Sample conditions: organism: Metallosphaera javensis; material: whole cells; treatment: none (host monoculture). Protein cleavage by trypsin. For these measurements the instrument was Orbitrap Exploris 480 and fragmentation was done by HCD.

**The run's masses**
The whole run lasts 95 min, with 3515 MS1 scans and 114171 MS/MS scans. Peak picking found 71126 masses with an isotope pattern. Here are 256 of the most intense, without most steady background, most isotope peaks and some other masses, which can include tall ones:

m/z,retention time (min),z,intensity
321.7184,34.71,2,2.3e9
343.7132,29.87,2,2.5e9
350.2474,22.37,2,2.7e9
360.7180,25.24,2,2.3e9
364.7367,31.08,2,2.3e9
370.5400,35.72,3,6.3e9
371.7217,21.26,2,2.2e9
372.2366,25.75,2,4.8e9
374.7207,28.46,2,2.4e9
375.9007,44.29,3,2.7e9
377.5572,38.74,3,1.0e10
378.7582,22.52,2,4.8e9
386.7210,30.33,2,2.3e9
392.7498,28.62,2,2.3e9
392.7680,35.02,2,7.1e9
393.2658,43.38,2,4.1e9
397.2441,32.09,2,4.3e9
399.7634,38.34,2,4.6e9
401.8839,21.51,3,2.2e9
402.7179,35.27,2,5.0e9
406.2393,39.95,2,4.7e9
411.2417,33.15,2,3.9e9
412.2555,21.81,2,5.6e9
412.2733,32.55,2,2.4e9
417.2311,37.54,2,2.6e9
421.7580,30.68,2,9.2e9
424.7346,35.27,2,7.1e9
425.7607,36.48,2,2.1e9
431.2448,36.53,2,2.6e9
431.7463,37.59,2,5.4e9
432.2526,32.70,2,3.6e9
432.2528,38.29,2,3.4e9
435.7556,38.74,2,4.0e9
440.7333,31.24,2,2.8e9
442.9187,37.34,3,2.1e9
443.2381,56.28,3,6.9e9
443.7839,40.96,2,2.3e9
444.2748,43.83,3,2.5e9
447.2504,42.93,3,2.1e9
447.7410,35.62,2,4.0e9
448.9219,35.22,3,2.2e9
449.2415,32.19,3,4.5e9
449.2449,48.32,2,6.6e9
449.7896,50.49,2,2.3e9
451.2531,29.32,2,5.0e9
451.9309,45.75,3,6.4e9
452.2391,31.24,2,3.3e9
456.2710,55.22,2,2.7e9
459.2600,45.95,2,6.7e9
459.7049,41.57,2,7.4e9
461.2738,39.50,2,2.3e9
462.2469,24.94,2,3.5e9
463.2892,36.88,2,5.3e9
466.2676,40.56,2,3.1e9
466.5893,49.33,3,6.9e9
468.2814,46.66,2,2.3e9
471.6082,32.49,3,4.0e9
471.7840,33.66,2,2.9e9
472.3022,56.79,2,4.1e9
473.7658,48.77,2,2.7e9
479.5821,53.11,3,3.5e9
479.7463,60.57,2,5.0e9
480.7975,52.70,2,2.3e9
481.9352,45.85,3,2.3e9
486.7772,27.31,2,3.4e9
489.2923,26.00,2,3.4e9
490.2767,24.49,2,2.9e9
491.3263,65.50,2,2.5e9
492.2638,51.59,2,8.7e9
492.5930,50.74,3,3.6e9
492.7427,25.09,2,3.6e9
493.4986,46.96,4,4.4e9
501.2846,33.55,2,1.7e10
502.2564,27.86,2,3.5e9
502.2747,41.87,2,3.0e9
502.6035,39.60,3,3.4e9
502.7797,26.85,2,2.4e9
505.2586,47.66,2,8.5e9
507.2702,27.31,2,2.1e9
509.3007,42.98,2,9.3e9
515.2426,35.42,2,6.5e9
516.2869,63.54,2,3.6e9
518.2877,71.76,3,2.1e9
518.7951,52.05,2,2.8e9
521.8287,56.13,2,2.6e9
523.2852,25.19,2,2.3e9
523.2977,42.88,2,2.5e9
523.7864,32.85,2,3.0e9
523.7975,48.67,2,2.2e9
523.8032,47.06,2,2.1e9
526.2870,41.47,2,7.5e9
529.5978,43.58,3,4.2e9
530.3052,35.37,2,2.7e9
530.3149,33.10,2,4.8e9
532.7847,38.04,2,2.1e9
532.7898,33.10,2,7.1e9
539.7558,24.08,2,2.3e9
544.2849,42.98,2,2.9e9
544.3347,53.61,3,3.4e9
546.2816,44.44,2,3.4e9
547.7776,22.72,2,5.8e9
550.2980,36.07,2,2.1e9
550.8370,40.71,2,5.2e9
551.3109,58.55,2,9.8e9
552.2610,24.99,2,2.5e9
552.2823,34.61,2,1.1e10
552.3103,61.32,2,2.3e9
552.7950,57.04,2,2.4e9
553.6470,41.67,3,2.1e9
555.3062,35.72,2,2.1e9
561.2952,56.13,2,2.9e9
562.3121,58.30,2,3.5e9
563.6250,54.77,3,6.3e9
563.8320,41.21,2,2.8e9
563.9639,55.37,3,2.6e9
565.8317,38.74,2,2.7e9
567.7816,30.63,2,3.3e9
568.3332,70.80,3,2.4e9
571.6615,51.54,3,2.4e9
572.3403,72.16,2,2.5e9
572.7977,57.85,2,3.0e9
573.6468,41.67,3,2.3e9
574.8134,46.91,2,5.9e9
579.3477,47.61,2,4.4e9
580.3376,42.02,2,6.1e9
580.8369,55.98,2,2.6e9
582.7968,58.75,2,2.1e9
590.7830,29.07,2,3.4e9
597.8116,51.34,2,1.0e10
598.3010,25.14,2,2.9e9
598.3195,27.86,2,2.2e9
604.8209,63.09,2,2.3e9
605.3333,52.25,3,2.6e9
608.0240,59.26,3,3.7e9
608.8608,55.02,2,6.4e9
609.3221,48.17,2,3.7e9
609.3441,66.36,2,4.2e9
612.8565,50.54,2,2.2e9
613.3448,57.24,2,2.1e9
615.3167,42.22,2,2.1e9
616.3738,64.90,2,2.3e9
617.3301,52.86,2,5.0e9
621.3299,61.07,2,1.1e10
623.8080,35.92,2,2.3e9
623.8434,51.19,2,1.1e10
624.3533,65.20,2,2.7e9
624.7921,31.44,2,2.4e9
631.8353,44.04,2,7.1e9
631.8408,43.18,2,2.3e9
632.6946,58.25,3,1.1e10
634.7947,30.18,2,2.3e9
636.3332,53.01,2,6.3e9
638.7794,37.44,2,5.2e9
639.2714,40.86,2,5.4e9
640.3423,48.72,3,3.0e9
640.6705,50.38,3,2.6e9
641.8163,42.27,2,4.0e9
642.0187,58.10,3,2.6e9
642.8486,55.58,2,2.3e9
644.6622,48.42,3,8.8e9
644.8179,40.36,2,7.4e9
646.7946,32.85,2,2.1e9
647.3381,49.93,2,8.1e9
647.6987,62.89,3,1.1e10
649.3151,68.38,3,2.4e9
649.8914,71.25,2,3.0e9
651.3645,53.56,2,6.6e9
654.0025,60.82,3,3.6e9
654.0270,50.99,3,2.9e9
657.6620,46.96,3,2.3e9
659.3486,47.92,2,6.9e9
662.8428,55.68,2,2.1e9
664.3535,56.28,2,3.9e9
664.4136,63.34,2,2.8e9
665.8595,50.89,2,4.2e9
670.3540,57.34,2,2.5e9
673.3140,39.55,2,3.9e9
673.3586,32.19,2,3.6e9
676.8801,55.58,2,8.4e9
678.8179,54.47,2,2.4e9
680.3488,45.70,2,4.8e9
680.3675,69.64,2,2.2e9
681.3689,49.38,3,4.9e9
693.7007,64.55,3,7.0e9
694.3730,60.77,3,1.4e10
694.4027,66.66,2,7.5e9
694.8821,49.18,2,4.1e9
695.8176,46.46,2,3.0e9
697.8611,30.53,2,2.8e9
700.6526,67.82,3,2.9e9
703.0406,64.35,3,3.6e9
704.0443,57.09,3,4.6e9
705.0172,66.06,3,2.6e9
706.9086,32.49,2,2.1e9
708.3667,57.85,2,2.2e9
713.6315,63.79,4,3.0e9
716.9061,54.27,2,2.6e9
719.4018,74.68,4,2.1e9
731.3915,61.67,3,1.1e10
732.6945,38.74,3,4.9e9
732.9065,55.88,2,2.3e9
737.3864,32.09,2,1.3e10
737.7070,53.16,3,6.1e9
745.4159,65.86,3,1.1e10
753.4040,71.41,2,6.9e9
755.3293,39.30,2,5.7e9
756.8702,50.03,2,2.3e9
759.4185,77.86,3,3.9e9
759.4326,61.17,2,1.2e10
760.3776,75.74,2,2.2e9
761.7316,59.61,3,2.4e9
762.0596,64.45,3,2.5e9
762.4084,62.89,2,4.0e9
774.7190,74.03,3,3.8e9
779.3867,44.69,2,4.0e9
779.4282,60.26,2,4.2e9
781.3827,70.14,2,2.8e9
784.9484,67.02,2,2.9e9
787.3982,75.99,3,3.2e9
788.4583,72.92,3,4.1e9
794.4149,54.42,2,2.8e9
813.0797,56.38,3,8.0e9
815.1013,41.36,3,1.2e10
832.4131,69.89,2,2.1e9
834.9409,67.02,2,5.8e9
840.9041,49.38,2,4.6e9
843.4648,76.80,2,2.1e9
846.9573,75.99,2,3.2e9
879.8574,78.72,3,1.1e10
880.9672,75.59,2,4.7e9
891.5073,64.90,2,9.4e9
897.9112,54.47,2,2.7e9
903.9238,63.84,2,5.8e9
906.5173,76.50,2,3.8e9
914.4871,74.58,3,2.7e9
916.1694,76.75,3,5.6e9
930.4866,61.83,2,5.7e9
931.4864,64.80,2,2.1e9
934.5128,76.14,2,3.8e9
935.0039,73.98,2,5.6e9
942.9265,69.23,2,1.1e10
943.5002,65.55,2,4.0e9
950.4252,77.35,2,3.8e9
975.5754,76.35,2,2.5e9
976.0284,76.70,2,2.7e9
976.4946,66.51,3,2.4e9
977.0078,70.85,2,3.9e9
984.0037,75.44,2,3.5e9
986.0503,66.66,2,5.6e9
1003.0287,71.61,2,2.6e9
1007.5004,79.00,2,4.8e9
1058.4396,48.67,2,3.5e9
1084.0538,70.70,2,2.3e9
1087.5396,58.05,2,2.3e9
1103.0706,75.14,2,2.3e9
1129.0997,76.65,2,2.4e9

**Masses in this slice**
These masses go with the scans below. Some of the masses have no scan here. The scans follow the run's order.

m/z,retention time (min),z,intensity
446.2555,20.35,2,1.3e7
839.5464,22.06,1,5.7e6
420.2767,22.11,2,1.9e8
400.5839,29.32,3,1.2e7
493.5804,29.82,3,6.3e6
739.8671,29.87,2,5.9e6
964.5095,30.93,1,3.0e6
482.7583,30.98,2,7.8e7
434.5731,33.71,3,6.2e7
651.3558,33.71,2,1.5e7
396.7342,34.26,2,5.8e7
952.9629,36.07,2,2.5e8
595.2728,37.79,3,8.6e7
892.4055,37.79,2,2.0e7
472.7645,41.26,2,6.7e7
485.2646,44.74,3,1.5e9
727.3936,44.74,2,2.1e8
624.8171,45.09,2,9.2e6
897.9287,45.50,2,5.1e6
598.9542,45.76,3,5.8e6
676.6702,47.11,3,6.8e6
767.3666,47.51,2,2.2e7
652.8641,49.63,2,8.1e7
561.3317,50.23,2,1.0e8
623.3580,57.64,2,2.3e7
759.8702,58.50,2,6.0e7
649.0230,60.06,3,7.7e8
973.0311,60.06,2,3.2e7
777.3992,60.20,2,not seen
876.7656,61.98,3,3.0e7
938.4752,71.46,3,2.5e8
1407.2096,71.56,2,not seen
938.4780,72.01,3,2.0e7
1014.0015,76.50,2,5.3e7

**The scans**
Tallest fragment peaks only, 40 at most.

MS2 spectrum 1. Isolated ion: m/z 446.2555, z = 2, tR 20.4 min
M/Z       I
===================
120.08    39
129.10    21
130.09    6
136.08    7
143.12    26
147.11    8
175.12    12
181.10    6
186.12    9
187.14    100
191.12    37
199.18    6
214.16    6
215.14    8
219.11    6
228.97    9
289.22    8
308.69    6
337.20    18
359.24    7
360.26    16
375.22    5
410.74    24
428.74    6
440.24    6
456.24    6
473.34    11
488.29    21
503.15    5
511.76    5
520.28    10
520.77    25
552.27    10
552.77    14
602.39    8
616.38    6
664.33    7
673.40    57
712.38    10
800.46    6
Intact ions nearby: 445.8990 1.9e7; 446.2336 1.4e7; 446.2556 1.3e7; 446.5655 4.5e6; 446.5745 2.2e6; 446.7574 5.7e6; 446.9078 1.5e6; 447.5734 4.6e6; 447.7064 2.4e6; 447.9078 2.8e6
Peptide matches: {"AFGKEALR": "near certain, 99%"}
Marked peaks: {"120.08": "imm F", "175.12": "y_1", "191.12": "a_2", "219.11": "b_2", "308.69": "y_5(2+)", "337.20": "y_6(2+)", "359.24": "y_3", "410.74": "y_7(2+)", "488.29": "y_4", "616.38": "y_5", "673.40": "y_6"}

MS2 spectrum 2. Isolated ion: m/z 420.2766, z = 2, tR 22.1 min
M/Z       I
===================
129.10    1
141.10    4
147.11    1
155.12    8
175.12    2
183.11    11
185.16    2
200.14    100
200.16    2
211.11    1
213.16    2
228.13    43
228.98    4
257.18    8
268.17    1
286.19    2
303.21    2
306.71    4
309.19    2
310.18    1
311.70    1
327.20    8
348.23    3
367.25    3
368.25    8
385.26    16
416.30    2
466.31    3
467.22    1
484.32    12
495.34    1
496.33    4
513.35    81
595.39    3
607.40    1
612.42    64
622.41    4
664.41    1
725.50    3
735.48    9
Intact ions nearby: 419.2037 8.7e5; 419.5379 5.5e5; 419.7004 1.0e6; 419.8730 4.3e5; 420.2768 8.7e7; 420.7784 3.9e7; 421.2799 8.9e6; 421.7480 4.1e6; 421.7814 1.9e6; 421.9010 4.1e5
Peptide matches: {"NIVPLRK": "near certain, 99%"}
Marked peaks: {"129.10": "y_1-18", "147.11": "y_1", "185.16": "int IV-28", "200.14": "a_2", "211.11": "b_2-17", "213.16": "int IV", "228.13": "b_2", "257.18": "y_4(2+)", "286.19": "y_2-17", "303.21": "y_2", "306.71": "y_5(2+)", "309.19": "b_3-18", "310.18": "b_3-17", "327.20": "b_3", "367.25": "int PLR", "416.30": "y_3", "466.31": "int VPLR", "495.34": "y_4-18", "496.33": "y_4-17", "513.35": "y_4", "595.39": "y_5-17", "612.42": "y_5", "725.50": "y_6"}

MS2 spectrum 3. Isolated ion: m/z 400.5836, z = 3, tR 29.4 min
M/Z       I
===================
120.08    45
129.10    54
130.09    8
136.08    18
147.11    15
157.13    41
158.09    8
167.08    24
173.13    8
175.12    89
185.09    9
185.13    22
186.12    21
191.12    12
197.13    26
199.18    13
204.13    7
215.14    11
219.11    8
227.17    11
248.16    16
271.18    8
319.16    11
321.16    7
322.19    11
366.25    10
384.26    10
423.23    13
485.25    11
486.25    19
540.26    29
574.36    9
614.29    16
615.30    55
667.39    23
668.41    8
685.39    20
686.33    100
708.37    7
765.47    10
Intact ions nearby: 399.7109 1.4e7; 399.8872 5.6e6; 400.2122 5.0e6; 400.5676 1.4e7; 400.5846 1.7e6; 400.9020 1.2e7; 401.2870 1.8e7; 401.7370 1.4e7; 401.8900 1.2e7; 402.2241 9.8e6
Peptide matches: {"LAIHHIAGVLR": "very likely, 90%"}
Marked peaks: {"157.13": "a_2", "158.09": "y_1-17", "175.12": "y_1", "185.13": "b_2", "271.18": "y_2-17", "765.47": "y_7"}

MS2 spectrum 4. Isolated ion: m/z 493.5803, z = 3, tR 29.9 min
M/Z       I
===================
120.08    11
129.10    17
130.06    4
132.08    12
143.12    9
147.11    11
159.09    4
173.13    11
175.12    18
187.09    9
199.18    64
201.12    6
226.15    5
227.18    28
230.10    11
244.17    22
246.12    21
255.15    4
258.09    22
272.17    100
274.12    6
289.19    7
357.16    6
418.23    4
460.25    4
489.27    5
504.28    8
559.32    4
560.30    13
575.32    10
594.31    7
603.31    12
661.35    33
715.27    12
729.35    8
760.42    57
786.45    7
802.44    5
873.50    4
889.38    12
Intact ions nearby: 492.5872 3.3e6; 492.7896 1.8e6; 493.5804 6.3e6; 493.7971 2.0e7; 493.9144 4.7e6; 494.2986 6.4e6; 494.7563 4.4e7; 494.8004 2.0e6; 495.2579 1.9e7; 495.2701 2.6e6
Peptide matches: {"SWEQAK[+14.0157]ADGFTPK": "long shot, 20%", "SWEQAKAD[+14.0157]GFTPK": "long shot, 10%", "SWE[+14.0157]QAKADGFTPK": "long shot, 5%"}
The site of the modification is ambiguous.
Marked peaks under the best match: {"120.08": "imm F", "129.10": "y_1-18", "147.11": "y_1", "159.09": "imm W", "226.15": "y_2-18", "244.17": "y_2", "246.12": "a_2", "274.12": "b_2", "594.31": "y_11-18(2+)", "603.31": "y_11(2+)"}

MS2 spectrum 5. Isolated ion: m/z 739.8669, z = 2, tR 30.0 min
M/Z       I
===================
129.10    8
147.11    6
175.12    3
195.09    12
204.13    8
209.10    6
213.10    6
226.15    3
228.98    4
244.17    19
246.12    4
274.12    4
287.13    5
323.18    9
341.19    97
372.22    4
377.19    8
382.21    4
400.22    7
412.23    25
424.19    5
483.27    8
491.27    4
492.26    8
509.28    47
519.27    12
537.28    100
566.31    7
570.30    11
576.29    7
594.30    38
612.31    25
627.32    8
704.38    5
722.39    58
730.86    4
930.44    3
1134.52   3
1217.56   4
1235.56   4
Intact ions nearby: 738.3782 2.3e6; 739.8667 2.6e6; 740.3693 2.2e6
Peptide matches: {"SWEQAK[+14.0157]ADGFTPK": "long shot, 20%", "SWEQAKAD[+14.0157]GFTPK": "long shot, 10%"}
The site of the modification is ambiguous.
Marked peaks under the best match: {"129.10": "y_1-18", "147.11": "y_1", "226.15": "y_2-18", "244.17": "y_2", "246.12": "a_2", "274.12": "b_2", "594.30": "y_11-18(2+)", "730.86": "precursor-18(2+)", "930.44": "b_8", "1134.52": "b_10", "1217.56": "b_11-18", "1235.56": "b_11"}

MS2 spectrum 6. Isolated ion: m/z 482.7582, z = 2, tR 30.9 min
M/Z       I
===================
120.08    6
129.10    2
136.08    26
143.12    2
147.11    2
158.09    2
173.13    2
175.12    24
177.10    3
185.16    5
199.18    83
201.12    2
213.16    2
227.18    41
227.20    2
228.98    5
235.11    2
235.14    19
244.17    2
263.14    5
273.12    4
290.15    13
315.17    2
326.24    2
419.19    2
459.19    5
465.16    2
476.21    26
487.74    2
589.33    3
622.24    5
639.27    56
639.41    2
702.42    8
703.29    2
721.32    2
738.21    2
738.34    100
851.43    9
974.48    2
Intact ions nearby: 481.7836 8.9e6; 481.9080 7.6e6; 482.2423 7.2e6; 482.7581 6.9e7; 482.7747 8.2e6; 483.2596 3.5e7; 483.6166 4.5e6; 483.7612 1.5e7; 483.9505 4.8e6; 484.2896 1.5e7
Peptide matches: {"LIVYGEDR": "near certain, 99%"}
Marked peaks: {"136.08": "imm Y", "158.09": "y_1-17", "175.12": "y_1", "185.16": "int IV-28", "199.18": "a_2", "213.16": "int IV", "227.18": "b_2", "235.14": "int VY-28", "263.14": "int VY", "273.12": "y_2-17", "290.15": "y_2", "326.24": "b_3", "419.19": "y_3", "459.19": "y_4-17", "465.16": "int YGED", "476.21": "y_4", "622.24": "y_5-17", "639.27": "y_5", "721.32": "y_6-17", "738.34": "y_6", "851.43": "y_7"}

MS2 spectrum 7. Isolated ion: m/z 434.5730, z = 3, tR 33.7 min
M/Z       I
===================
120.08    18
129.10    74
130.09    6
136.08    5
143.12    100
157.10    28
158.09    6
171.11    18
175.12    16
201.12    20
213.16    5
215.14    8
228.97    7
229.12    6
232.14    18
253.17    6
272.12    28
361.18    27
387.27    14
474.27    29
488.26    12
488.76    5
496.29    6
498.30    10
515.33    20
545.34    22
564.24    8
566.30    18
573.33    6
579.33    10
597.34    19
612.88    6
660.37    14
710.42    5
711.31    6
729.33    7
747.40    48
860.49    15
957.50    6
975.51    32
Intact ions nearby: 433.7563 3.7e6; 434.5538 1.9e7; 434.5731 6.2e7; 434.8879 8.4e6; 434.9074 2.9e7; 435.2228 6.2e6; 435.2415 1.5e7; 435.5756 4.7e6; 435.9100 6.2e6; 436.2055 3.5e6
Peptide matches: {"AVGVDLSDERLK": "near certain, 99%"}
Marked peaks: {"129.10": "y_1-18", "130.09": "y_1-17", "143.12": "a_2", "157.10": "int VG", "171.11": "b_2", "201.12": "int LS", "229.12": "int DL", "272.12": "int GVD", "488.26": "y_8(2+)", "545.34": "y_4", "566.30": "y_10(2+)", "660.37": "y_5", "747.40": "y_6", "860.49": "y_7", "957.50": "y_8-18", "975.51": "y_8"}

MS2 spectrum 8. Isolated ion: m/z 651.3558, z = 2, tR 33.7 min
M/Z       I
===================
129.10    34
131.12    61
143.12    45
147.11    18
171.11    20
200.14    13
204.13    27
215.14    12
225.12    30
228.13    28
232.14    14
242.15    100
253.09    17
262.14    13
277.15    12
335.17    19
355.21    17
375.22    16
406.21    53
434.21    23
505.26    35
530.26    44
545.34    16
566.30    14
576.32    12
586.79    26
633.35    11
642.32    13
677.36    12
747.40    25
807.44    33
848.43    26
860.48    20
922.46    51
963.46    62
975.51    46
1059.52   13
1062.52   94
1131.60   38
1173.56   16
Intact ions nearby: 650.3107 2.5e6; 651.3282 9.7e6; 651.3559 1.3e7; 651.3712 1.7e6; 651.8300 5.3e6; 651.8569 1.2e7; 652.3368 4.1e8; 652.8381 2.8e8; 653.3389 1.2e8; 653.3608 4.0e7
The same neutral mass as scan 7, in a different charge state and at about the same time. The peaks in common include scan 7's b_2, y_4, y_6, y_7, y_8 and y_10(2+).
Peptide matches: {"AVGVDLSDERLK": "near certain, 99%"}
Marked peaks: {"129.10": "y_1-18", "143.12": "a_2", "147.11": "y_1", "171.11": "b_2", "200.14": "a_3", "228.13": "b_3", "545.34": "y_4", "566.30": "y_10(2+)", "747.40": "y_6", "860.48": "y_7", "975.51": "y_8", "1131.60": "y_10"}
Further peaks fit a co-eluting peptide: IQVDGNTAVAMGK, 2+, precursor 652.34. Ions: y_2 204.13, b_2 242.15, y_3 335.17, y_4 406.21, y_6 576.32, y_7 677.36, y_9 848.43, y_10 963.46, y_11 1062.52

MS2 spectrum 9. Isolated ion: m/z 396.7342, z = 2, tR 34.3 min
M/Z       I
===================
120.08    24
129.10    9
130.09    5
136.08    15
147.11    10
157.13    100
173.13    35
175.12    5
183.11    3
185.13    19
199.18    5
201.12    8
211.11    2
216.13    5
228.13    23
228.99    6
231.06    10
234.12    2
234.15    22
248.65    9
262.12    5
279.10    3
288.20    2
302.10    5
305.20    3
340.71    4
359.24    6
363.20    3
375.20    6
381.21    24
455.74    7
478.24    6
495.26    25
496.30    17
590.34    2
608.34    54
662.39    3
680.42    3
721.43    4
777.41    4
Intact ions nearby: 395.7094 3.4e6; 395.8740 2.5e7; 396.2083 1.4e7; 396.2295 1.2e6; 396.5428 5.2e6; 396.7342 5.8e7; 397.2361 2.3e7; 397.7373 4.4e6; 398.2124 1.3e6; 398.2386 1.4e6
Peptide matches: {"AIINFSK": "near certain, 99%"}
Marked peaks: {"120.08": "imm F", "129.10": "y_1-18", "130.09": "y_1-17", "147.11": "y_1", "157.13": "a_2", "185.13": "b_2", "216.13": "y_2-18", "228.13": "int IN", "234.12": "int NF-28", "234.15": "y_2", "262.12": "int NF", "363.20": "y_3-18", "375.20": "int INF", "381.21": "y_3", "478.24": "y_4-17", "495.26": "y_4", "608.34": "y_5", "721.43": "y_6"}

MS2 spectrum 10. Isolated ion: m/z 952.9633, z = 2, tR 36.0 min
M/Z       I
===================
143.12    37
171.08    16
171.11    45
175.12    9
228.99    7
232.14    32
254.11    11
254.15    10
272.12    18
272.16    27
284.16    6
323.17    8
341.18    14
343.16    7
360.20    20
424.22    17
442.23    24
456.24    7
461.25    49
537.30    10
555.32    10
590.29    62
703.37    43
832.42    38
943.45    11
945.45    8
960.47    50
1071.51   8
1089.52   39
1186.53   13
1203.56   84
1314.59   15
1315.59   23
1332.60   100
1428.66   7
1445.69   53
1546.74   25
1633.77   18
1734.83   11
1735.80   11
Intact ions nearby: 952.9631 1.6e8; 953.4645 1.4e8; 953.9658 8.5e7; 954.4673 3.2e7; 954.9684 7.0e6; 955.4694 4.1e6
Peptide matches: unassigned

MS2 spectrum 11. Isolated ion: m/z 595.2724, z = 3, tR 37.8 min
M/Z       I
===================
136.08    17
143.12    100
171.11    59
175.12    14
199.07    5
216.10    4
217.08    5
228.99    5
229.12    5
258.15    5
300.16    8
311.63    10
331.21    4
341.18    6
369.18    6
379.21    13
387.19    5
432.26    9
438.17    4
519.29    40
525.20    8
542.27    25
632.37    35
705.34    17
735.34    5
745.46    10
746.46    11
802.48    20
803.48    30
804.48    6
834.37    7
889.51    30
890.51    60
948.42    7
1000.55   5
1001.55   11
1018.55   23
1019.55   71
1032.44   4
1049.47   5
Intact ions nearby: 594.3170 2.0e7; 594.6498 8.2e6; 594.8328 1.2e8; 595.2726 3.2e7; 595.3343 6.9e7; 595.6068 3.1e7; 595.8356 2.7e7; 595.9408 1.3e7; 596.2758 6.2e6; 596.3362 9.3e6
Peptide matches: {"GNHESPLTNEYYGFR": "near certain, 99%"}
Marked peaks: {"136.08": "imm Y", "175.12": "y_1", "311.63": "b_6(2+)", "379.21": "y_3", "438.17": "b_4", "525.20": "b_5", "542.27": "y_4", "705.34": "y_5", "735.34": "b_7", "948.42": "y_7", "1032.44": "y_8-17", "1049.47": "y_8"}
Further peaks fit a co-eluting peptide: AVESGLLSTGVR, 2+, precursor 594.83. Ions: b_2 171.11, b_3 300.16, y_3 331.21, b_4 387.19, y_4 432.26, y_5 519.29, y_6 632.37, y_7 745.46, y_8 802.48, y_9 889.51, y_10 1018.55

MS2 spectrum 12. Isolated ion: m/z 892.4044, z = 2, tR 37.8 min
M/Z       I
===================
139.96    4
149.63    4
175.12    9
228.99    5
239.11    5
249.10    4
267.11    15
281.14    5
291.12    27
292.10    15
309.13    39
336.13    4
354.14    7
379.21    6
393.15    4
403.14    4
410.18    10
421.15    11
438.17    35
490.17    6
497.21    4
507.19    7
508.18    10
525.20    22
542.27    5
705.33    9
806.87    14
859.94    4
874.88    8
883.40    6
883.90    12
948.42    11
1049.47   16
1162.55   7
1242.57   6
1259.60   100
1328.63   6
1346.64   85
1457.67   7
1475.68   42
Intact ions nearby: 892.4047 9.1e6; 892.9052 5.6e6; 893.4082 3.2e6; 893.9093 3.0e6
The same neutral mass as scan 11, at another charge and at about the same time. Recurring here: that scan's b_4, b_5, y_1, y_3, y_4, y_5, y_7 and y_8.
Peptide matches: {"GNHESPLTNEYYGFR": "near certain, 99%"}
Marked peaks: {"175.12": "y_1", "239.11": "int HE-28", "249.10": "int HE-18", "267.11": "int HE", "281.14": "a_3", "291.12": "b_3-18", "292.10": "b_3-17", "309.13": "b_3", "336.13": "int HES-18", "354.14": "int HES", "379.21": "y_3", "410.18": "a_4", "421.15": "b_4-17", "438.17": "b_4", "497.21": "a_5", "507.19": "b_5-18", "508.18": "b_5-17", "525.20": "b_5", "542.27": "y_4", "705.33": "y_5", "806.87": "y_13(2+)", "883.40": "precursor-18(2+)", "883.90": "precursor-17(2+)", "948.42": "y_7", "1049.47": "y_8", "1162.55": "y_9", "1242.57": "y_10-17", "1259.60": "y_10", "1328.63": "y_11-18", "1346.64": "y_11", "1457.67": "y_12-18", "1475.68": "y_12"}

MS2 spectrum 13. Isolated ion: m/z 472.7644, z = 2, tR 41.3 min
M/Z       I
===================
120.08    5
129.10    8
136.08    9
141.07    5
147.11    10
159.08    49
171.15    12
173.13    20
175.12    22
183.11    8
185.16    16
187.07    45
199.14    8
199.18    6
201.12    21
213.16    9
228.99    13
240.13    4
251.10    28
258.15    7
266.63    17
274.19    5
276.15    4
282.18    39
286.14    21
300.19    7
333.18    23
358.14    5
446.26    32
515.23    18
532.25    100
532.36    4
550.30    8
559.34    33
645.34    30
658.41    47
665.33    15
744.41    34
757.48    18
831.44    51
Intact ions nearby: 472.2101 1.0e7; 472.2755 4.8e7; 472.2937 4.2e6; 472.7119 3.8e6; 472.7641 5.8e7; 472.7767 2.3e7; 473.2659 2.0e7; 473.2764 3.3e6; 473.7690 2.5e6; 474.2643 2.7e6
Peptide matches: {"ISVIPMER": "near certain, 99%"}
Marked peaks: {"173.13": "a_2", "175.12": "y_1", "183.11": "b_2-18", "185.16": "int VI-28", "201.12": "b_2", "213.16": "int VI", "266.63": "y_4(2+)", "282.18": "b_3-18", "300.19": "b_3", "358.14": "int PME", "515.23": "y_4-17", "532.25": "y_4", "645.34": "y_5", "744.41": "y_6", "831.44": "y_7"}

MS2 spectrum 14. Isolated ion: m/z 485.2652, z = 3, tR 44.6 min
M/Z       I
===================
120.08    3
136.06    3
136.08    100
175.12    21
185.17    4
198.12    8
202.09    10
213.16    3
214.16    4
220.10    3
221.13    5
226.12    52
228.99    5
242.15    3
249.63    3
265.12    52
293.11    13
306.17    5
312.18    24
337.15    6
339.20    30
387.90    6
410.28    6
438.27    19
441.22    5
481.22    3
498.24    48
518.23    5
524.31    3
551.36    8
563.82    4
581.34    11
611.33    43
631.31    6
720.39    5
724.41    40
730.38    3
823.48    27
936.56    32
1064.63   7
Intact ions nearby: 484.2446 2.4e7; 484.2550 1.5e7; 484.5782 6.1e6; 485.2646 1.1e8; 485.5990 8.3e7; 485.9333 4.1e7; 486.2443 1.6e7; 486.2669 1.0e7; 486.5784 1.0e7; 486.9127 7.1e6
Peptide matches: {"YEPQLVILGEHR": "near certain, 99%"}
Marked peaks: {"136.08": "imm Y", "175.12": "y_1", "185.17": "int LV-28", "198.12": "int PQ-28", "213.16": "int LV", "214.16": "int QL-28", "226.12": "int PQ", "242.15": "int QL", "249.63": "y_4(2+)", "265.12": "a_2", "293.11": "b_2", "306.17": "y_5(2+)", "312.18": "y_2", "339.20": "int PQL", "387.90": "y_10(3+)", "438.27": "int PQLV", "441.22": "y_3", "481.22": "y_4-17", "498.24": "y_4", "518.23": "b_4", "524.31": "y_9-17(2+)", "581.34": "y_10(2+)", "611.33": "y_5", "631.31": "b_5", "724.41": "y_6", "730.38": "b_6", "823.48": "y_7", "936.56": "y_8", "1064.63": "y_9"}

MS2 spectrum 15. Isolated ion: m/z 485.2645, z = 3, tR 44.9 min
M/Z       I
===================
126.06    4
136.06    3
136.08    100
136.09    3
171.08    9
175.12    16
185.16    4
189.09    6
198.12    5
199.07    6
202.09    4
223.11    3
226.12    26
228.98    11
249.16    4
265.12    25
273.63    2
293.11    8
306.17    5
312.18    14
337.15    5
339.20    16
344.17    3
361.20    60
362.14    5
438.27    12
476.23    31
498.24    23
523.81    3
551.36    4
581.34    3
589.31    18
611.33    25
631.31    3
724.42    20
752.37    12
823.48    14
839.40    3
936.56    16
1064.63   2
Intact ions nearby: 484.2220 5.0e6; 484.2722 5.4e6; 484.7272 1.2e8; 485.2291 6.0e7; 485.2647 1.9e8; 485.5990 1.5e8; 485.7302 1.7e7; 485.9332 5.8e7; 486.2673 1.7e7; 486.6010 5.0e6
Same precursor as scan 14 and at about the same time. Recurring here: that scan's y_4, y_5, y_5(2+), y_6, y_7, y_8, y_9 and y_10(2+).
Peptide matches: {"YEPQLVILGEHR": "near certain, 99%"}
Marked peaks: {"136.08": "imm Y", "175.12": "y_1", "198.12": "int PQ-28", "226.12": "int PQ", "265.12": "a_2", "293.11": "b_2", "306.17": "y_5(2+)", "312.18": "y_2", "339.20": "int PQL", "438.27": "int PQLV", "498.24": "y_4", "523.81": "y_9-18(2+)", "551.36": "int PQLVI", "581.34": "y_10(2+)", "611.33": "y_5", "631.31": "b_5", "724.42": "y_6", "823.48": "y_7", "936.56": "y_8", "1064.63": "y_9"}

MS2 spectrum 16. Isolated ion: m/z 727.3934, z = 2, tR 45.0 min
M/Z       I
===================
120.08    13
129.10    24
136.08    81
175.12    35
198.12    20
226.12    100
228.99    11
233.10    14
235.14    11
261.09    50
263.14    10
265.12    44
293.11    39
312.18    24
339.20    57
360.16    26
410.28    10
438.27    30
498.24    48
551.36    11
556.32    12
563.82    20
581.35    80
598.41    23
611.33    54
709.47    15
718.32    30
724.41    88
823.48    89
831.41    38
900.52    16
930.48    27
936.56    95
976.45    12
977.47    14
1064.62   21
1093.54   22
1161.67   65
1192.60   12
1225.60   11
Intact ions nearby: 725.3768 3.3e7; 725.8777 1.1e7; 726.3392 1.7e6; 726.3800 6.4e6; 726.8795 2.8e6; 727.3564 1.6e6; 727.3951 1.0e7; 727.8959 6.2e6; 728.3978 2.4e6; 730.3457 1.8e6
The same neutral mass as scan 15, at another charge and at about the same time. The peaks in common include scan 15's y_2, y_4, y_5, y_6, y_7, y_8, y_9 and y_10(2+).
Peptide matches: {"YEPQLVILGEHR": "near certain, 99%"}
Marked peaks: {"136.08": "imm Y", "175.12": "y_1", "198.12": "int PQ-28", "226.12": "int PQ", "265.12": "a_2", "293.11": "b_2", "312.18": "y_2", "339.20": "int PQL", "438.27": "int PQLV", "498.24": "y_4", "551.36": "int PQLVI", "581.35": "y_10(2+)", "611.33": "y_5", "724.41": "y_6", "823.48": "y_7", "936.56": "y_8", "1064.62": "y_9", "1161.67": "y_10"}

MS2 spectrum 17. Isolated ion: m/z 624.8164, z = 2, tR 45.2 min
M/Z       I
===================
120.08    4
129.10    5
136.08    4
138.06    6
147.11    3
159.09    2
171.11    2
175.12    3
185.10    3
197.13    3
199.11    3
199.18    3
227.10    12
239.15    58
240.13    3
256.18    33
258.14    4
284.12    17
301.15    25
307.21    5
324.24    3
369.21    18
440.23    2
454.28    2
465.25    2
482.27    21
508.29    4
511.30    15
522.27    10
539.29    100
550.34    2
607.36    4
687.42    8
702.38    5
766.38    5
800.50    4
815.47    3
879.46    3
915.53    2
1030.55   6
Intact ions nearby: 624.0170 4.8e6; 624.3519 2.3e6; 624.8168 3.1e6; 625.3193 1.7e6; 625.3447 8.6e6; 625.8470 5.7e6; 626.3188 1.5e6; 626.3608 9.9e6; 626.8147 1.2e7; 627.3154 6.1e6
Peptide matches: {"AM[+15.9949]DDLGGTLALR": "very likely, 90%"}
Marked peaks: {"175.12": "y_1", "687.42": "y_7", "800.50": "y_8", "915.53": "y_9", "1030.55": "y_10"}

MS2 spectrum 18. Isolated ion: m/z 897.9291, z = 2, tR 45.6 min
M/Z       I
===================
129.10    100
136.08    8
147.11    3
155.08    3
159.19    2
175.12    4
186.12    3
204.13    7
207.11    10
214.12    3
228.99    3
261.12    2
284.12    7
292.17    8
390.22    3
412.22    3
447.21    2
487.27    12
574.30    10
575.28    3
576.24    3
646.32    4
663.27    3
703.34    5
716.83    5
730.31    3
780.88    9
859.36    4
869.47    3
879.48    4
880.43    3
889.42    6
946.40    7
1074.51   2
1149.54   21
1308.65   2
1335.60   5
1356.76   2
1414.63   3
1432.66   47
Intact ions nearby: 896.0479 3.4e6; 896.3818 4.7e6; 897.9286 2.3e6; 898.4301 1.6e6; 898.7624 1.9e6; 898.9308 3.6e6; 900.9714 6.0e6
Peptide matches: {"AYKPGEPYWESPWGK": "near certain, 99%"}
Marked peaks: {"129.10": "y_1-18", "136.08": "imm Y", "147.11": "y_1", "155.08": "int PG", "186.12": "y_2-18", "204.13": "y_2", "207.11": "a_2", "261.12": "int PY", "284.12": "int PGE", "292.17": "int YK", "390.22": "y_3", "412.22": "int KPGE", "447.21": "int PYW", "487.27": "y_4", "574.30": "y_5", "576.24": "int EPYW", "646.32": "b_6", "663.27": "int PYWES", "703.34": "y_6", "716.83": "y_12(2+)", "780.88": "y_13(2+)", "889.42": "y_7", "1074.51": "b_9-18", "1149.54": "y_9", "1335.60": "y_11", "1414.63": "y_12-18", "1432.66": "y_12"}

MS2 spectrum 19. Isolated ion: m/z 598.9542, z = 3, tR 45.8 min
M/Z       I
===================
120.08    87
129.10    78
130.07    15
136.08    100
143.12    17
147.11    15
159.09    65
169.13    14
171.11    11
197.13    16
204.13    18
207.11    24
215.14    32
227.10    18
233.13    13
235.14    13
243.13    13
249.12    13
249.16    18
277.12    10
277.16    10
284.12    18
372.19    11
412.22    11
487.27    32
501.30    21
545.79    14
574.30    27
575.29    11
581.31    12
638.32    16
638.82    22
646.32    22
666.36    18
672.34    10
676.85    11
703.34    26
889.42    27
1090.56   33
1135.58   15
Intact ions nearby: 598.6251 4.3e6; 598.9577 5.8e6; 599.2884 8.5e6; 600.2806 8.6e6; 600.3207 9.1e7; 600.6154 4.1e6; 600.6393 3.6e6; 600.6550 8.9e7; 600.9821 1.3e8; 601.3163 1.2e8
Same neutral mass as scan 18, at another charge and at about the same time. Shared peaks include that scan's b_6, y_1, y_2, y_4, y_5, y_6 and y_7.
Peptide matches: {"AYKPGEPYWESPWGK": "near certain, 99%"}
Marked peaks: {"129.10": "y_1-18", "136.08": "imm Y", "147.11": "y_1", "159.09": "imm W", "204.13": "y_2", "207.11": "a_2", "284.12": "int PGE", "372.19": "b_7(2+)", "412.22": "int KPGE", "487.27": "y_4", "574.30": "y_5", "646.32": "b_6", "703.34": "y_6", "889.42": "y_7"}

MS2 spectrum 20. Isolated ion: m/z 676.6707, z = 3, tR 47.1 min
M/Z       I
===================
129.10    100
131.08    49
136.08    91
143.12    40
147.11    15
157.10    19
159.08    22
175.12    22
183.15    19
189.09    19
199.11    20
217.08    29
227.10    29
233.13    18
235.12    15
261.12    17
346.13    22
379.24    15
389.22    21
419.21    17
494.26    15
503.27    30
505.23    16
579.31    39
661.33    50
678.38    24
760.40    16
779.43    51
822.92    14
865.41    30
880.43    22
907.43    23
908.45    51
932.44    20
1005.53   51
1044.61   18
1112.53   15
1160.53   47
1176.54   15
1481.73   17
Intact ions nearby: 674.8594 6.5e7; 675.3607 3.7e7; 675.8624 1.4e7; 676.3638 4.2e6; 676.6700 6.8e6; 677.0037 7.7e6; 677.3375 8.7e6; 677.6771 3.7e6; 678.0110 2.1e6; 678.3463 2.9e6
Peptide matches: no peptide assigned

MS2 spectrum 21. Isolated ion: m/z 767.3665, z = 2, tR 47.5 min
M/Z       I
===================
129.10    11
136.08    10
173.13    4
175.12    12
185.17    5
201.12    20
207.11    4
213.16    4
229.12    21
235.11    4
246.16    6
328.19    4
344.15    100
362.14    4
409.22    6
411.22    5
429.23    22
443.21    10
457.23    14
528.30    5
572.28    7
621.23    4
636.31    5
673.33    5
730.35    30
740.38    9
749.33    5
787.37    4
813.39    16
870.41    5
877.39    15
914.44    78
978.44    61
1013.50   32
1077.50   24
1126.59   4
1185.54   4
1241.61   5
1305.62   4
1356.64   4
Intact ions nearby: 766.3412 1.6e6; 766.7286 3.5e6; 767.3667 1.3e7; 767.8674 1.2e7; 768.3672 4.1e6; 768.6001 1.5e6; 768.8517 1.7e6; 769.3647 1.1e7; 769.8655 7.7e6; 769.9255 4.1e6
Peptide matches: {"LDDLVTM[+15.9949]GTYYAR": "near certain, 99%"}
Marked peaks: {"136.08": "imm Y", "175.12": "y_1", "185.17": "int LV-28", "201.12": "a_2", "207.11": "int YA-28", "213.16": "int LV", "229.12": "b_2", "235.11": "int YA", "246.16": "y_2", "328.19": "int DLV", "344.15": "b_3", "409.22": "y_3", "429.23": "a_4", "443.21": "int DDLV", "457.23": "b_4", "572.28": "y_4", "673.33": "y_5", "730.35": "y_6", "740.38": "b_7-64", "813.39": "y_7-64", "877.39": "y_7", "914.44": "y_8-64", "978.44": "y_8", "1013.50": "y_9-64", "1077.50": "y_9", "1126.59": "y_10-64", "1241.61": "y_11-64", "1305.62": "y_11", "1356.64": "y_12-64"}

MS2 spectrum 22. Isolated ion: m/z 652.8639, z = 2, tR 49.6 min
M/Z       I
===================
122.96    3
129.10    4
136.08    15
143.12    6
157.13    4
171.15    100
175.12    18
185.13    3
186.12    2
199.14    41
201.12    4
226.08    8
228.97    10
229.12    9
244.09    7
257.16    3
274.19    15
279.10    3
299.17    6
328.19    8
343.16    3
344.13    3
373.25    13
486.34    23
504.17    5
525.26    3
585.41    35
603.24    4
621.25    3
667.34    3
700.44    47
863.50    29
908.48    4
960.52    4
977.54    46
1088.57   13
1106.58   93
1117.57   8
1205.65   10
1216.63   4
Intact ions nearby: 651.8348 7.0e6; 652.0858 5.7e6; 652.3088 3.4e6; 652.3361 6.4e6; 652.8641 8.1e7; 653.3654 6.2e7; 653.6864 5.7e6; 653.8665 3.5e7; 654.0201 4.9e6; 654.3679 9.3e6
Peptide matches: {"VVENYDVLVVR": "near certain, 99%"}
Marked peaks: {"136.08": "imm Y", "171.15": "a_2", "175.12": "y_1", "199.14": "b_2", "201.12": "int VE-28", "226.08": "int EN-18", "229.12": "int VE", "244.09": "int EN", "257.16": "y_2-17", "274.19": "y_2", "279.10": "int YD", "328.19": "b_3", "343.16": "int VEN", "373.25": "y_3", "486.34": "y_4", "585.41": "y_5", "700.44": "y_6", "863.50": "y_7", "960.52": "y_8-17", "977.54": "y_8", "1088.57": "y_9-18", "1106.58": "y_9", "1205.65": "y_10"}
Further peaks fit a co-eluting peptide: AINVLQAASAYGK, 2+, precursor 653.36. Ions: b_2 185.13, b_3 299.17, y_5 525.26, y_7 667.34, y_9 908.48

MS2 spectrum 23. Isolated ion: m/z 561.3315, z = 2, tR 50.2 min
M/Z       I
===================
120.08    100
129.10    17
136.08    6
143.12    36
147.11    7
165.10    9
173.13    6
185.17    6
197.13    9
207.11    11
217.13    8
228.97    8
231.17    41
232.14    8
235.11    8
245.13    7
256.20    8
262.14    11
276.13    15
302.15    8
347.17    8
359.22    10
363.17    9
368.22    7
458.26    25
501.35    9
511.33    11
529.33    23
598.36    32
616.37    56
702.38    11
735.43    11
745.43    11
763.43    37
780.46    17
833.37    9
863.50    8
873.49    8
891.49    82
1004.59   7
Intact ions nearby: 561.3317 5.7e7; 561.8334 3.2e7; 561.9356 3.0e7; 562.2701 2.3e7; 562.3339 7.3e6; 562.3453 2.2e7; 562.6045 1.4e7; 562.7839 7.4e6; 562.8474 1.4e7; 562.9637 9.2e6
Peptide matches: {"LK[+14.0157]SSVSFQLV": "very likely, 85%"}
Marked peaks: {"120.08": "imm F", "207.11": "int SF-28", "231.17": "y_2", "235.11": "int SF", "256.20": "b_2", "276.13": "int FQ", "363.17": "int SFQ", "511.33": "b_5-18", "529.33": "b_5", "598.36": "b_6-18", "616.37": "b_6", "745.43": "b_7-18", "763.43": "b_7", "863.50": "a_8", "873.49": "b_8-18", "891.49": "b_8", "1004.59": "b_9"}

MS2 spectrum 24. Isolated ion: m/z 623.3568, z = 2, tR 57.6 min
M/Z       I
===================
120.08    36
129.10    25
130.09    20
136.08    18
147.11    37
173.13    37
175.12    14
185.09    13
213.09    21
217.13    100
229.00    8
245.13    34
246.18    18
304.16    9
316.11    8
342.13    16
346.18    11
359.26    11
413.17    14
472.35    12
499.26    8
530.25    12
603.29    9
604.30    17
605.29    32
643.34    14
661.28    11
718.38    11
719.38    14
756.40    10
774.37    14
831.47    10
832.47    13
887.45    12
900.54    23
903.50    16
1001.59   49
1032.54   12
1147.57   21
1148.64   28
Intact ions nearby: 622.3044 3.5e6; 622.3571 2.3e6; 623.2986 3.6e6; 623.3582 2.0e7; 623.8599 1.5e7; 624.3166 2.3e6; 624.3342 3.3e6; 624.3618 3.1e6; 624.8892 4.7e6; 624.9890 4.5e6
Peptide matches: {"PFTGEEILLVK": "near certain, 99%"}
Marked peaks: {"120.08": "imm F", "129.10": "y_1-18", "130.09": "y_1-17", "147.11": "y_1", "217.13": "a_2", "245.13": "b_2", "246.18": "y_2", "316.11": "int GEE", "346.18": "b_3", "359.26": "y_3", "472.35": "y_4", "661.28": "b_6", "774.37": "b_7", "887.45": "b_8", "900.54": "y_8", "1001.59": "y_9", "1148.64": "y_10"}

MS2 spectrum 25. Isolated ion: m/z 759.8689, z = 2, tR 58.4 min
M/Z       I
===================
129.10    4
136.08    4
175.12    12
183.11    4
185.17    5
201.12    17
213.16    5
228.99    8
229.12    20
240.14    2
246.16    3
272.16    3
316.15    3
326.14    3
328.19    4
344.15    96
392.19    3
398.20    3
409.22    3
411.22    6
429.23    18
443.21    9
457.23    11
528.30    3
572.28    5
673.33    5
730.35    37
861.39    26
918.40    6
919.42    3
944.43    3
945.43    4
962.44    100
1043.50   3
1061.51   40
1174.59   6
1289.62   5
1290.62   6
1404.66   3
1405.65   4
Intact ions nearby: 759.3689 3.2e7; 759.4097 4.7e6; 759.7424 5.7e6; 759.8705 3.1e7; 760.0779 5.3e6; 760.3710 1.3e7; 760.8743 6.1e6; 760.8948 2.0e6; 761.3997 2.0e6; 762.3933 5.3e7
Peptide matches: {"LDDLVTMGTYYAR with an M+1 precursor": "near certain, 99%"}
Marked peaks: {"136.08": "imm Y", "175.12": "y_1", "185.17": "int LV-28", "201.12": "a_2", "213.16": "int LV", "229.12": "b_2", "246.16": "y_2", "316.15": "a_3", "326.14": "b_3-18", "328.19": "int DLV", "344.15": "b_3", "392.19": "y_3-17", "409.22": "y_3", "429.23": "a_4", "443.21": "int DDLV", "457.23": "b_4", "572.28": "y_4", "673.33": "y_5", "730.35": "y_6", "861.39": "y_7", "944.43": "y_8-18", "962.44": "y_8", "1043.50": "y_9-18", "1061.51": "y_9", "1174.59": "y_10", "1289.62": "y_11", "1290.62": "y_11 M+1"}

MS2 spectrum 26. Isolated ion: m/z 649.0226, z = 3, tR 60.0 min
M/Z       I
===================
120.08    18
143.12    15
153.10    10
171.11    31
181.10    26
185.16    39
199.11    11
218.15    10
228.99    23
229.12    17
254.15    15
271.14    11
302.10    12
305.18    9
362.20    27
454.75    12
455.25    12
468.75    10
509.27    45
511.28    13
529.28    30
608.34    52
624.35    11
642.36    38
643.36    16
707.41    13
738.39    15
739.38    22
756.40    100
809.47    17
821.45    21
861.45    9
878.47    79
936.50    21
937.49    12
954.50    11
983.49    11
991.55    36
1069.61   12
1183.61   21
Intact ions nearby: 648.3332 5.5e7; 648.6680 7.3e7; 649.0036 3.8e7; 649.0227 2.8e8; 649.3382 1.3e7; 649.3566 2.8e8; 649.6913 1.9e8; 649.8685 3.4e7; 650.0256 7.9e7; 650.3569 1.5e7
Peptide matches: {"EK[+14.0157]WAINPTLGNVVFGSAK": "likely, 65%", "E[+14.0157]KWAINPTLGNVVFGSAK": "long shot, 20%"}
The site of the modification is ambiguous.
Marked peaks under the best match: {"120.08": "imm F", "143.12": "int LG-28", "171.11": "int LG", "181.10": "int PT-18", "199.11": "int PT", "218.15": "y_2", "254.15": "b_2-18", "271.14": "int GNV", "305.18": "y_3", "362.20": "y_4", "468.75": "b_8-18(2+)", "509.27": "y_5", "529.28": "b_4", "608.34": "y_6", "624.35": "b_5-18", "642.36": "b_5", "707.41": "y_7", "738.39": "b_6-18", "739.38": "b_6-17", "756.40": "b_6", "821.45": "y_8", "861.45": "y_9-17", "878.47": "y_9", "936.50": "b_8-18", "954.50": "b_8", "991.55": "y_10"}

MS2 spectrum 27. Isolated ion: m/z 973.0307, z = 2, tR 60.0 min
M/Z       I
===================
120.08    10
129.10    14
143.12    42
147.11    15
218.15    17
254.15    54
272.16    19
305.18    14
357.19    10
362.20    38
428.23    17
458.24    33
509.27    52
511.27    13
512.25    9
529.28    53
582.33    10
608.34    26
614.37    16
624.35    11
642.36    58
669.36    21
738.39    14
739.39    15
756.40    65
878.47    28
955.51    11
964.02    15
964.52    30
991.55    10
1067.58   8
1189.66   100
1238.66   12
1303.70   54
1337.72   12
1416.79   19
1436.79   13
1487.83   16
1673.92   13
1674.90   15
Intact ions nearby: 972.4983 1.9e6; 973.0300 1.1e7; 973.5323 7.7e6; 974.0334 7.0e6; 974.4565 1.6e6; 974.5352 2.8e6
Peptide matches: {"EK[+14.0157]WAINPTLGNVVFGSAK": "likely, 65%", "E[+14.0157]KWAINPTLGNVVFGSAK": "long shot, 20%"}
The site of the modification is ambiguous.
Marked peaks under the best match: {"120.08": "imm F", "129.10": "y_1-18", "147.11": "y_1", "218.15": "y_2", "254.15": "b_2-18", "272.16": "b_2", "305.18": "y_3", "362.20": "y_4", "458.24": "b_3", "509.27": "y_5", "511.27": "b_4-18", "512.25": "b_4-17", "529.28": "b_4", "582.33": "int PTLGNV", "608.34": "y_6", "614.37": "a_5", "624.35": "b_5-18", "642.36": "b_5", "669.36": "b_12(2+)", "738.39": "b_6-18", "756.40": "b_6", "878.47": "y_9", "964.02": "precursor-18(2+)", "964.52": "precursor-17(2+)", "991.55": "y_10", "1067.58": "b_9", "1189.66": "y_12", "1238.66": "b_11", "1303.70": "y_13", "1337.72": "b_12", "1416.79": "y_14", "1436.79": "b_13", "1487.83": "y_15"}

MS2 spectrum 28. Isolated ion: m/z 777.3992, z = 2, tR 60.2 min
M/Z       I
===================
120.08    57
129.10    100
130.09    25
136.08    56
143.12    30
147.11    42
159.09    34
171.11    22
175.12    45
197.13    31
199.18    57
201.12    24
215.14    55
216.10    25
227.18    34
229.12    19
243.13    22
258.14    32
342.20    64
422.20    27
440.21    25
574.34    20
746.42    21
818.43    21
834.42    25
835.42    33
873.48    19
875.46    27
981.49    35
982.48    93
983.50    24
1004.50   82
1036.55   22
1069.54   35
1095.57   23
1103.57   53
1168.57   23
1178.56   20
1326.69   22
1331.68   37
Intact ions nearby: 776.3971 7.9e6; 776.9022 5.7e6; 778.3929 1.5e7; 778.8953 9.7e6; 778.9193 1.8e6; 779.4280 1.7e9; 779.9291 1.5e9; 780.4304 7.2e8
Peptide matches: {"ELNTLFSTLQEEK with an M+2 precursor": "likely, 80%"}
Marked peaks: {"120.08": "imm F", "129.10": "y_1-18", "130.09": "y_1-17", "147.11": "y_1", "215.14": "a_2", "243.13": "b_2", "258.14": "y_2-18", "440.21": "b_4-18", "834.42": "y_7", "835.42": "y_7 M+1", "981.49": "y_8"}

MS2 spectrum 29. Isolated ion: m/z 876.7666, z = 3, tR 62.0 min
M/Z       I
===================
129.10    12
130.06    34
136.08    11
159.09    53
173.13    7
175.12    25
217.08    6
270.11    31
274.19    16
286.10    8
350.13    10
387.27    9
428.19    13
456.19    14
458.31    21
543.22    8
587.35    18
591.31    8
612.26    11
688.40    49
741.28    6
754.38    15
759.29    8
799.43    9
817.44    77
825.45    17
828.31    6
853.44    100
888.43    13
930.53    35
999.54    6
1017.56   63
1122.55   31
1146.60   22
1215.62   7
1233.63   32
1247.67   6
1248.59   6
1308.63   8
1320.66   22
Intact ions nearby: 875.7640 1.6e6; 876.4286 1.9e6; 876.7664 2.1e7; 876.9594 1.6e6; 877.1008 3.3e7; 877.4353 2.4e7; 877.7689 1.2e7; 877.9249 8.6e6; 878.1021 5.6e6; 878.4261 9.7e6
Peptide matches: {"KLYGEYVPGDWSSESLETEAIVR": "near certain, 99%"}
Marked peaks: {"136.08": "imm Y", "159.09": "imm W", "175.12": "y_1", "217.08": "int SE", "270.11": "int PGD", "274.19": "y_2", "350.13": "int YGE", "387.27": "y_3", "456.19": "int PGDW", "458.31": "y_4", "543.22": "int PGDWS", "587.35": "y_5", "591.31": "b_5", "688.40": "y_6", "754.38": "b_6", "799.43": "y_7-18", "817.44": "y_7", "825.45": "a_7", "853.44": "b_7", "888.43": "y_16(2+)", "930.53": "y_8", "999.54": "y_9-18", "1017.56": "y_9", "1122.55": "b_10", "1146.60": "y_10", "1215.62": "y_11-18", "1233.63": "y_11", "1308.63": "b_11", "1320.66": "y_12"}

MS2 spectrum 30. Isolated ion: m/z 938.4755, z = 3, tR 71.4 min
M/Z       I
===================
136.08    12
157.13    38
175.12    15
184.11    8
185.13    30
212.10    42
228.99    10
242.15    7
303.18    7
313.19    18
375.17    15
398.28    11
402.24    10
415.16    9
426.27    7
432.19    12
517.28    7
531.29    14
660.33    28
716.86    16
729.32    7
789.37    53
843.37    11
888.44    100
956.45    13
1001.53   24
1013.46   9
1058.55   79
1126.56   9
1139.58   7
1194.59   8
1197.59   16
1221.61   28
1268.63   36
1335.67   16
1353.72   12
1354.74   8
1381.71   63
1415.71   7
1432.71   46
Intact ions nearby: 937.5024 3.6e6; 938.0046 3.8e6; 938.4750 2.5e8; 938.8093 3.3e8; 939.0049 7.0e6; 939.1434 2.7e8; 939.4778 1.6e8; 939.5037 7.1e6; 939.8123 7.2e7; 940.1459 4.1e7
Peptide matches: {"ALAGLGGIFHSDELPNYGIVEEEVQR": "near certain, 99%"}
Marked peaks: {"136.08": "imm Y", "157.13": "a_2", "175.12": "y_1", "184.11": "int PN-28", "185.13": "b_2", "212.10": "int PN", "242.15": "int LAG", "303.18": "y_2", "313.19": "b_4", "375.17": "int PNY", "398.28": "a_5", "402.24": "y_3", "426.27": "b_5", "432.19": "int PNYG", "531.29": "y_4", "660.33": "y_5", "716.86": "y_12(2+)", "789.37": "y_6", "888.44": "y_7", "1001.53": "y_8", "1058.55": "y_9", "1139.58": "b_12", "1194.59": "y_21(2+)", "1197.59": "b_23-18(2+)", "1221.61": "y_10", "1268.63": "b_13", "1335.67": "y_11", "1353.72": "a_14", "1381.71": "b_14", "1432.71": "y_12"}

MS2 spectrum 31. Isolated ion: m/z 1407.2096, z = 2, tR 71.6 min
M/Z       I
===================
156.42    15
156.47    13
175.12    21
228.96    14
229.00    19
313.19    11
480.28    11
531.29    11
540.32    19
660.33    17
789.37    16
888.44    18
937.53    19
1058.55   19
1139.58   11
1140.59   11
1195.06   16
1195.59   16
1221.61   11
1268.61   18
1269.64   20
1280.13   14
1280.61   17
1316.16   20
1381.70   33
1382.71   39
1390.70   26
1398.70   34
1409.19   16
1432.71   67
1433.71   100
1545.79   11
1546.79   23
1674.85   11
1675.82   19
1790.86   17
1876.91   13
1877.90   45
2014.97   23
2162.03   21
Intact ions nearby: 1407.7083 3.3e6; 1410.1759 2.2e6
Same neutral mass as scan 30, at another charge and at about the same time. The peaks in common include scan 30's y_1, y_4, y_5, y_6, y_7, y_9, y_10 and y_12.
Peptide matches: {"ALAGLGGIFHSDELPNYGIVEEEVQR": "near certain, 99%"}
Marked peaks: {"175.12": "y_1", "313.19": "b_4", "531.29": "y_4", "540.32": "b_7", "660.33": "y_5", "789.37": "y_6", "888.44": "y_7", "937.53": "b_10", "1058.55": "y_9", "1139.58": "b_12", "1140.59": "b_12 M+1", "1221.61": "y_10", "1268.61": "b_13", "1381.70": "b_14", "1382.71": "b_14 M+1", "1398.70": "precursor-17(2+)", "1432.71": "y_12", "1433.71": "y_12 M+1", "1545.79": "y_13", "1674.85": "y_14", "1876.91": "y_16"}

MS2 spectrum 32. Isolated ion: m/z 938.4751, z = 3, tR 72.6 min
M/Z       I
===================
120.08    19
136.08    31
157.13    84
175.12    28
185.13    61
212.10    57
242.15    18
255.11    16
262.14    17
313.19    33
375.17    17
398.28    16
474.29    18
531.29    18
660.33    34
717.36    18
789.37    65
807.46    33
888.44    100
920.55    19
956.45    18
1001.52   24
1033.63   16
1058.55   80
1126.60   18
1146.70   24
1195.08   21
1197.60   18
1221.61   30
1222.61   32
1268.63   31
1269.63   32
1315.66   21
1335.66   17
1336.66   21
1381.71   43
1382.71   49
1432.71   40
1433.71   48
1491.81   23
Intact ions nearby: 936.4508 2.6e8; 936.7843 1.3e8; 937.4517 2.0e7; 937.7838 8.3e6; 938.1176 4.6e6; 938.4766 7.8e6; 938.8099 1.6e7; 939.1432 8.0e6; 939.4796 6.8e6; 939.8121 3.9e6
The same neutral mass as scan 31, at another charge. Shared peaks include scan 31's y_1, y_4, y_5, y_6, y_7, y_9, y_10 and y_12.
Peptide matches: {"ALAGLGGIFHSDELPNYGIVEEEVQR": "near certain, 99%"}
Marked peaks: {"120.08": "imm F", "136.08": "imm Y", "157.13": "a_2", "175.12": "y_1", "185.13": "b_2", "212.10": "int PN", "242.15": "int LAG", "313.19": "b_4", "375.17": "int PNY", "531.29": "y_4", "660.33": "y_5", "789.37": "y_6", "888.44": "y_7", "1001.52": "y_8", "1058.55": "y_9", "1197.60": "b_23-18(2+)", "1221.61": "y_10", "1222.61": "y_10 M+1", "1268.63": "b_13", "1269.63": "b_13 M+1", "1335.66": "y_11", "1336.66": "y_11 M+1", "1381.71": "b_14", "1382.71": "b_14 M+1", "1432.71": "y_12", "1433.71": "y_12 M+1"}
Further peaks fit a co-eluting peptide: AGGSINDTQLIYGIIVDK, 2+, precursor 939.00. Ions: y_2 262.14, y_4 474.29, y_7 807.46, y_8 920.55, y_9 1033.63, y_13 1491.81

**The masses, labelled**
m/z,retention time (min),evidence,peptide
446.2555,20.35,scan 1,AFGKEALR
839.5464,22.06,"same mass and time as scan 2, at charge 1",NIVPLRK
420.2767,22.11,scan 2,NIVPLRK
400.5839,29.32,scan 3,LAIHHIAGVLR
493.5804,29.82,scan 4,SWEQAK[+14.0157]ADGFTPK (only a guess)
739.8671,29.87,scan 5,SWEQAK[+14.0157]ADGFTPK (only a guess)
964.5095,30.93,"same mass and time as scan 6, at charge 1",LIVYGEDR
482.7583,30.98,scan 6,LIVYGEDR
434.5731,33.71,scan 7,AVGVDLSDERLK
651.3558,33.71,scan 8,AVGVDLSDERLK
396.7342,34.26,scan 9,AIINFSK
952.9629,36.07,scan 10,not assigned
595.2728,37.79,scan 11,GNHESPLTNEYYGFR
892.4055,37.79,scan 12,GNHESPLTNEYYGFR
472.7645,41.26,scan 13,ISVIPMER
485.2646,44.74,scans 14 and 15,YEPQLVILGEHR
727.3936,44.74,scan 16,YEPQLVILGEHR
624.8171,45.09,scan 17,AM[+15.9949]DDLGGTLALR
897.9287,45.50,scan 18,AYKPGEPYWESPWGK
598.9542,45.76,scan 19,AYKPGEPYWESPWGK
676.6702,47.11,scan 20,not assigned
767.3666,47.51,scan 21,LDDLVTM[+15.9949]GTYYAR
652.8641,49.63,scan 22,VVENYDVLVVR
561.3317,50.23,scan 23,LK[+14.0157]SSVSFQLV
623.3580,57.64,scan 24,PFTGEEILLVK
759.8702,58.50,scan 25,LDDLVTMGTYYAR with an M+1 precursor
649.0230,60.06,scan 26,EK[+14.0157]WAINPTLGNVVFGSAK (site uncertain)
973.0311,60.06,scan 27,EK[+14.0157]WAINPTLGNVVFGSAK (site uncertain)
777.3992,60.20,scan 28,ELNTLFSTLQEEK with an M+2 precursor (uncertain)
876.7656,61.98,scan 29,KLYGEYVPGDWSSESLETEAIVR
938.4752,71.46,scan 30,ALAGLGGIFHSDELPNYGIVEEEVQR
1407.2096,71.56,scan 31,ALAGLGGIFHSDELPNYGIVEEEVQR
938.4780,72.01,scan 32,ALAGLGGIFHSDELPNYGIVEEEVQR
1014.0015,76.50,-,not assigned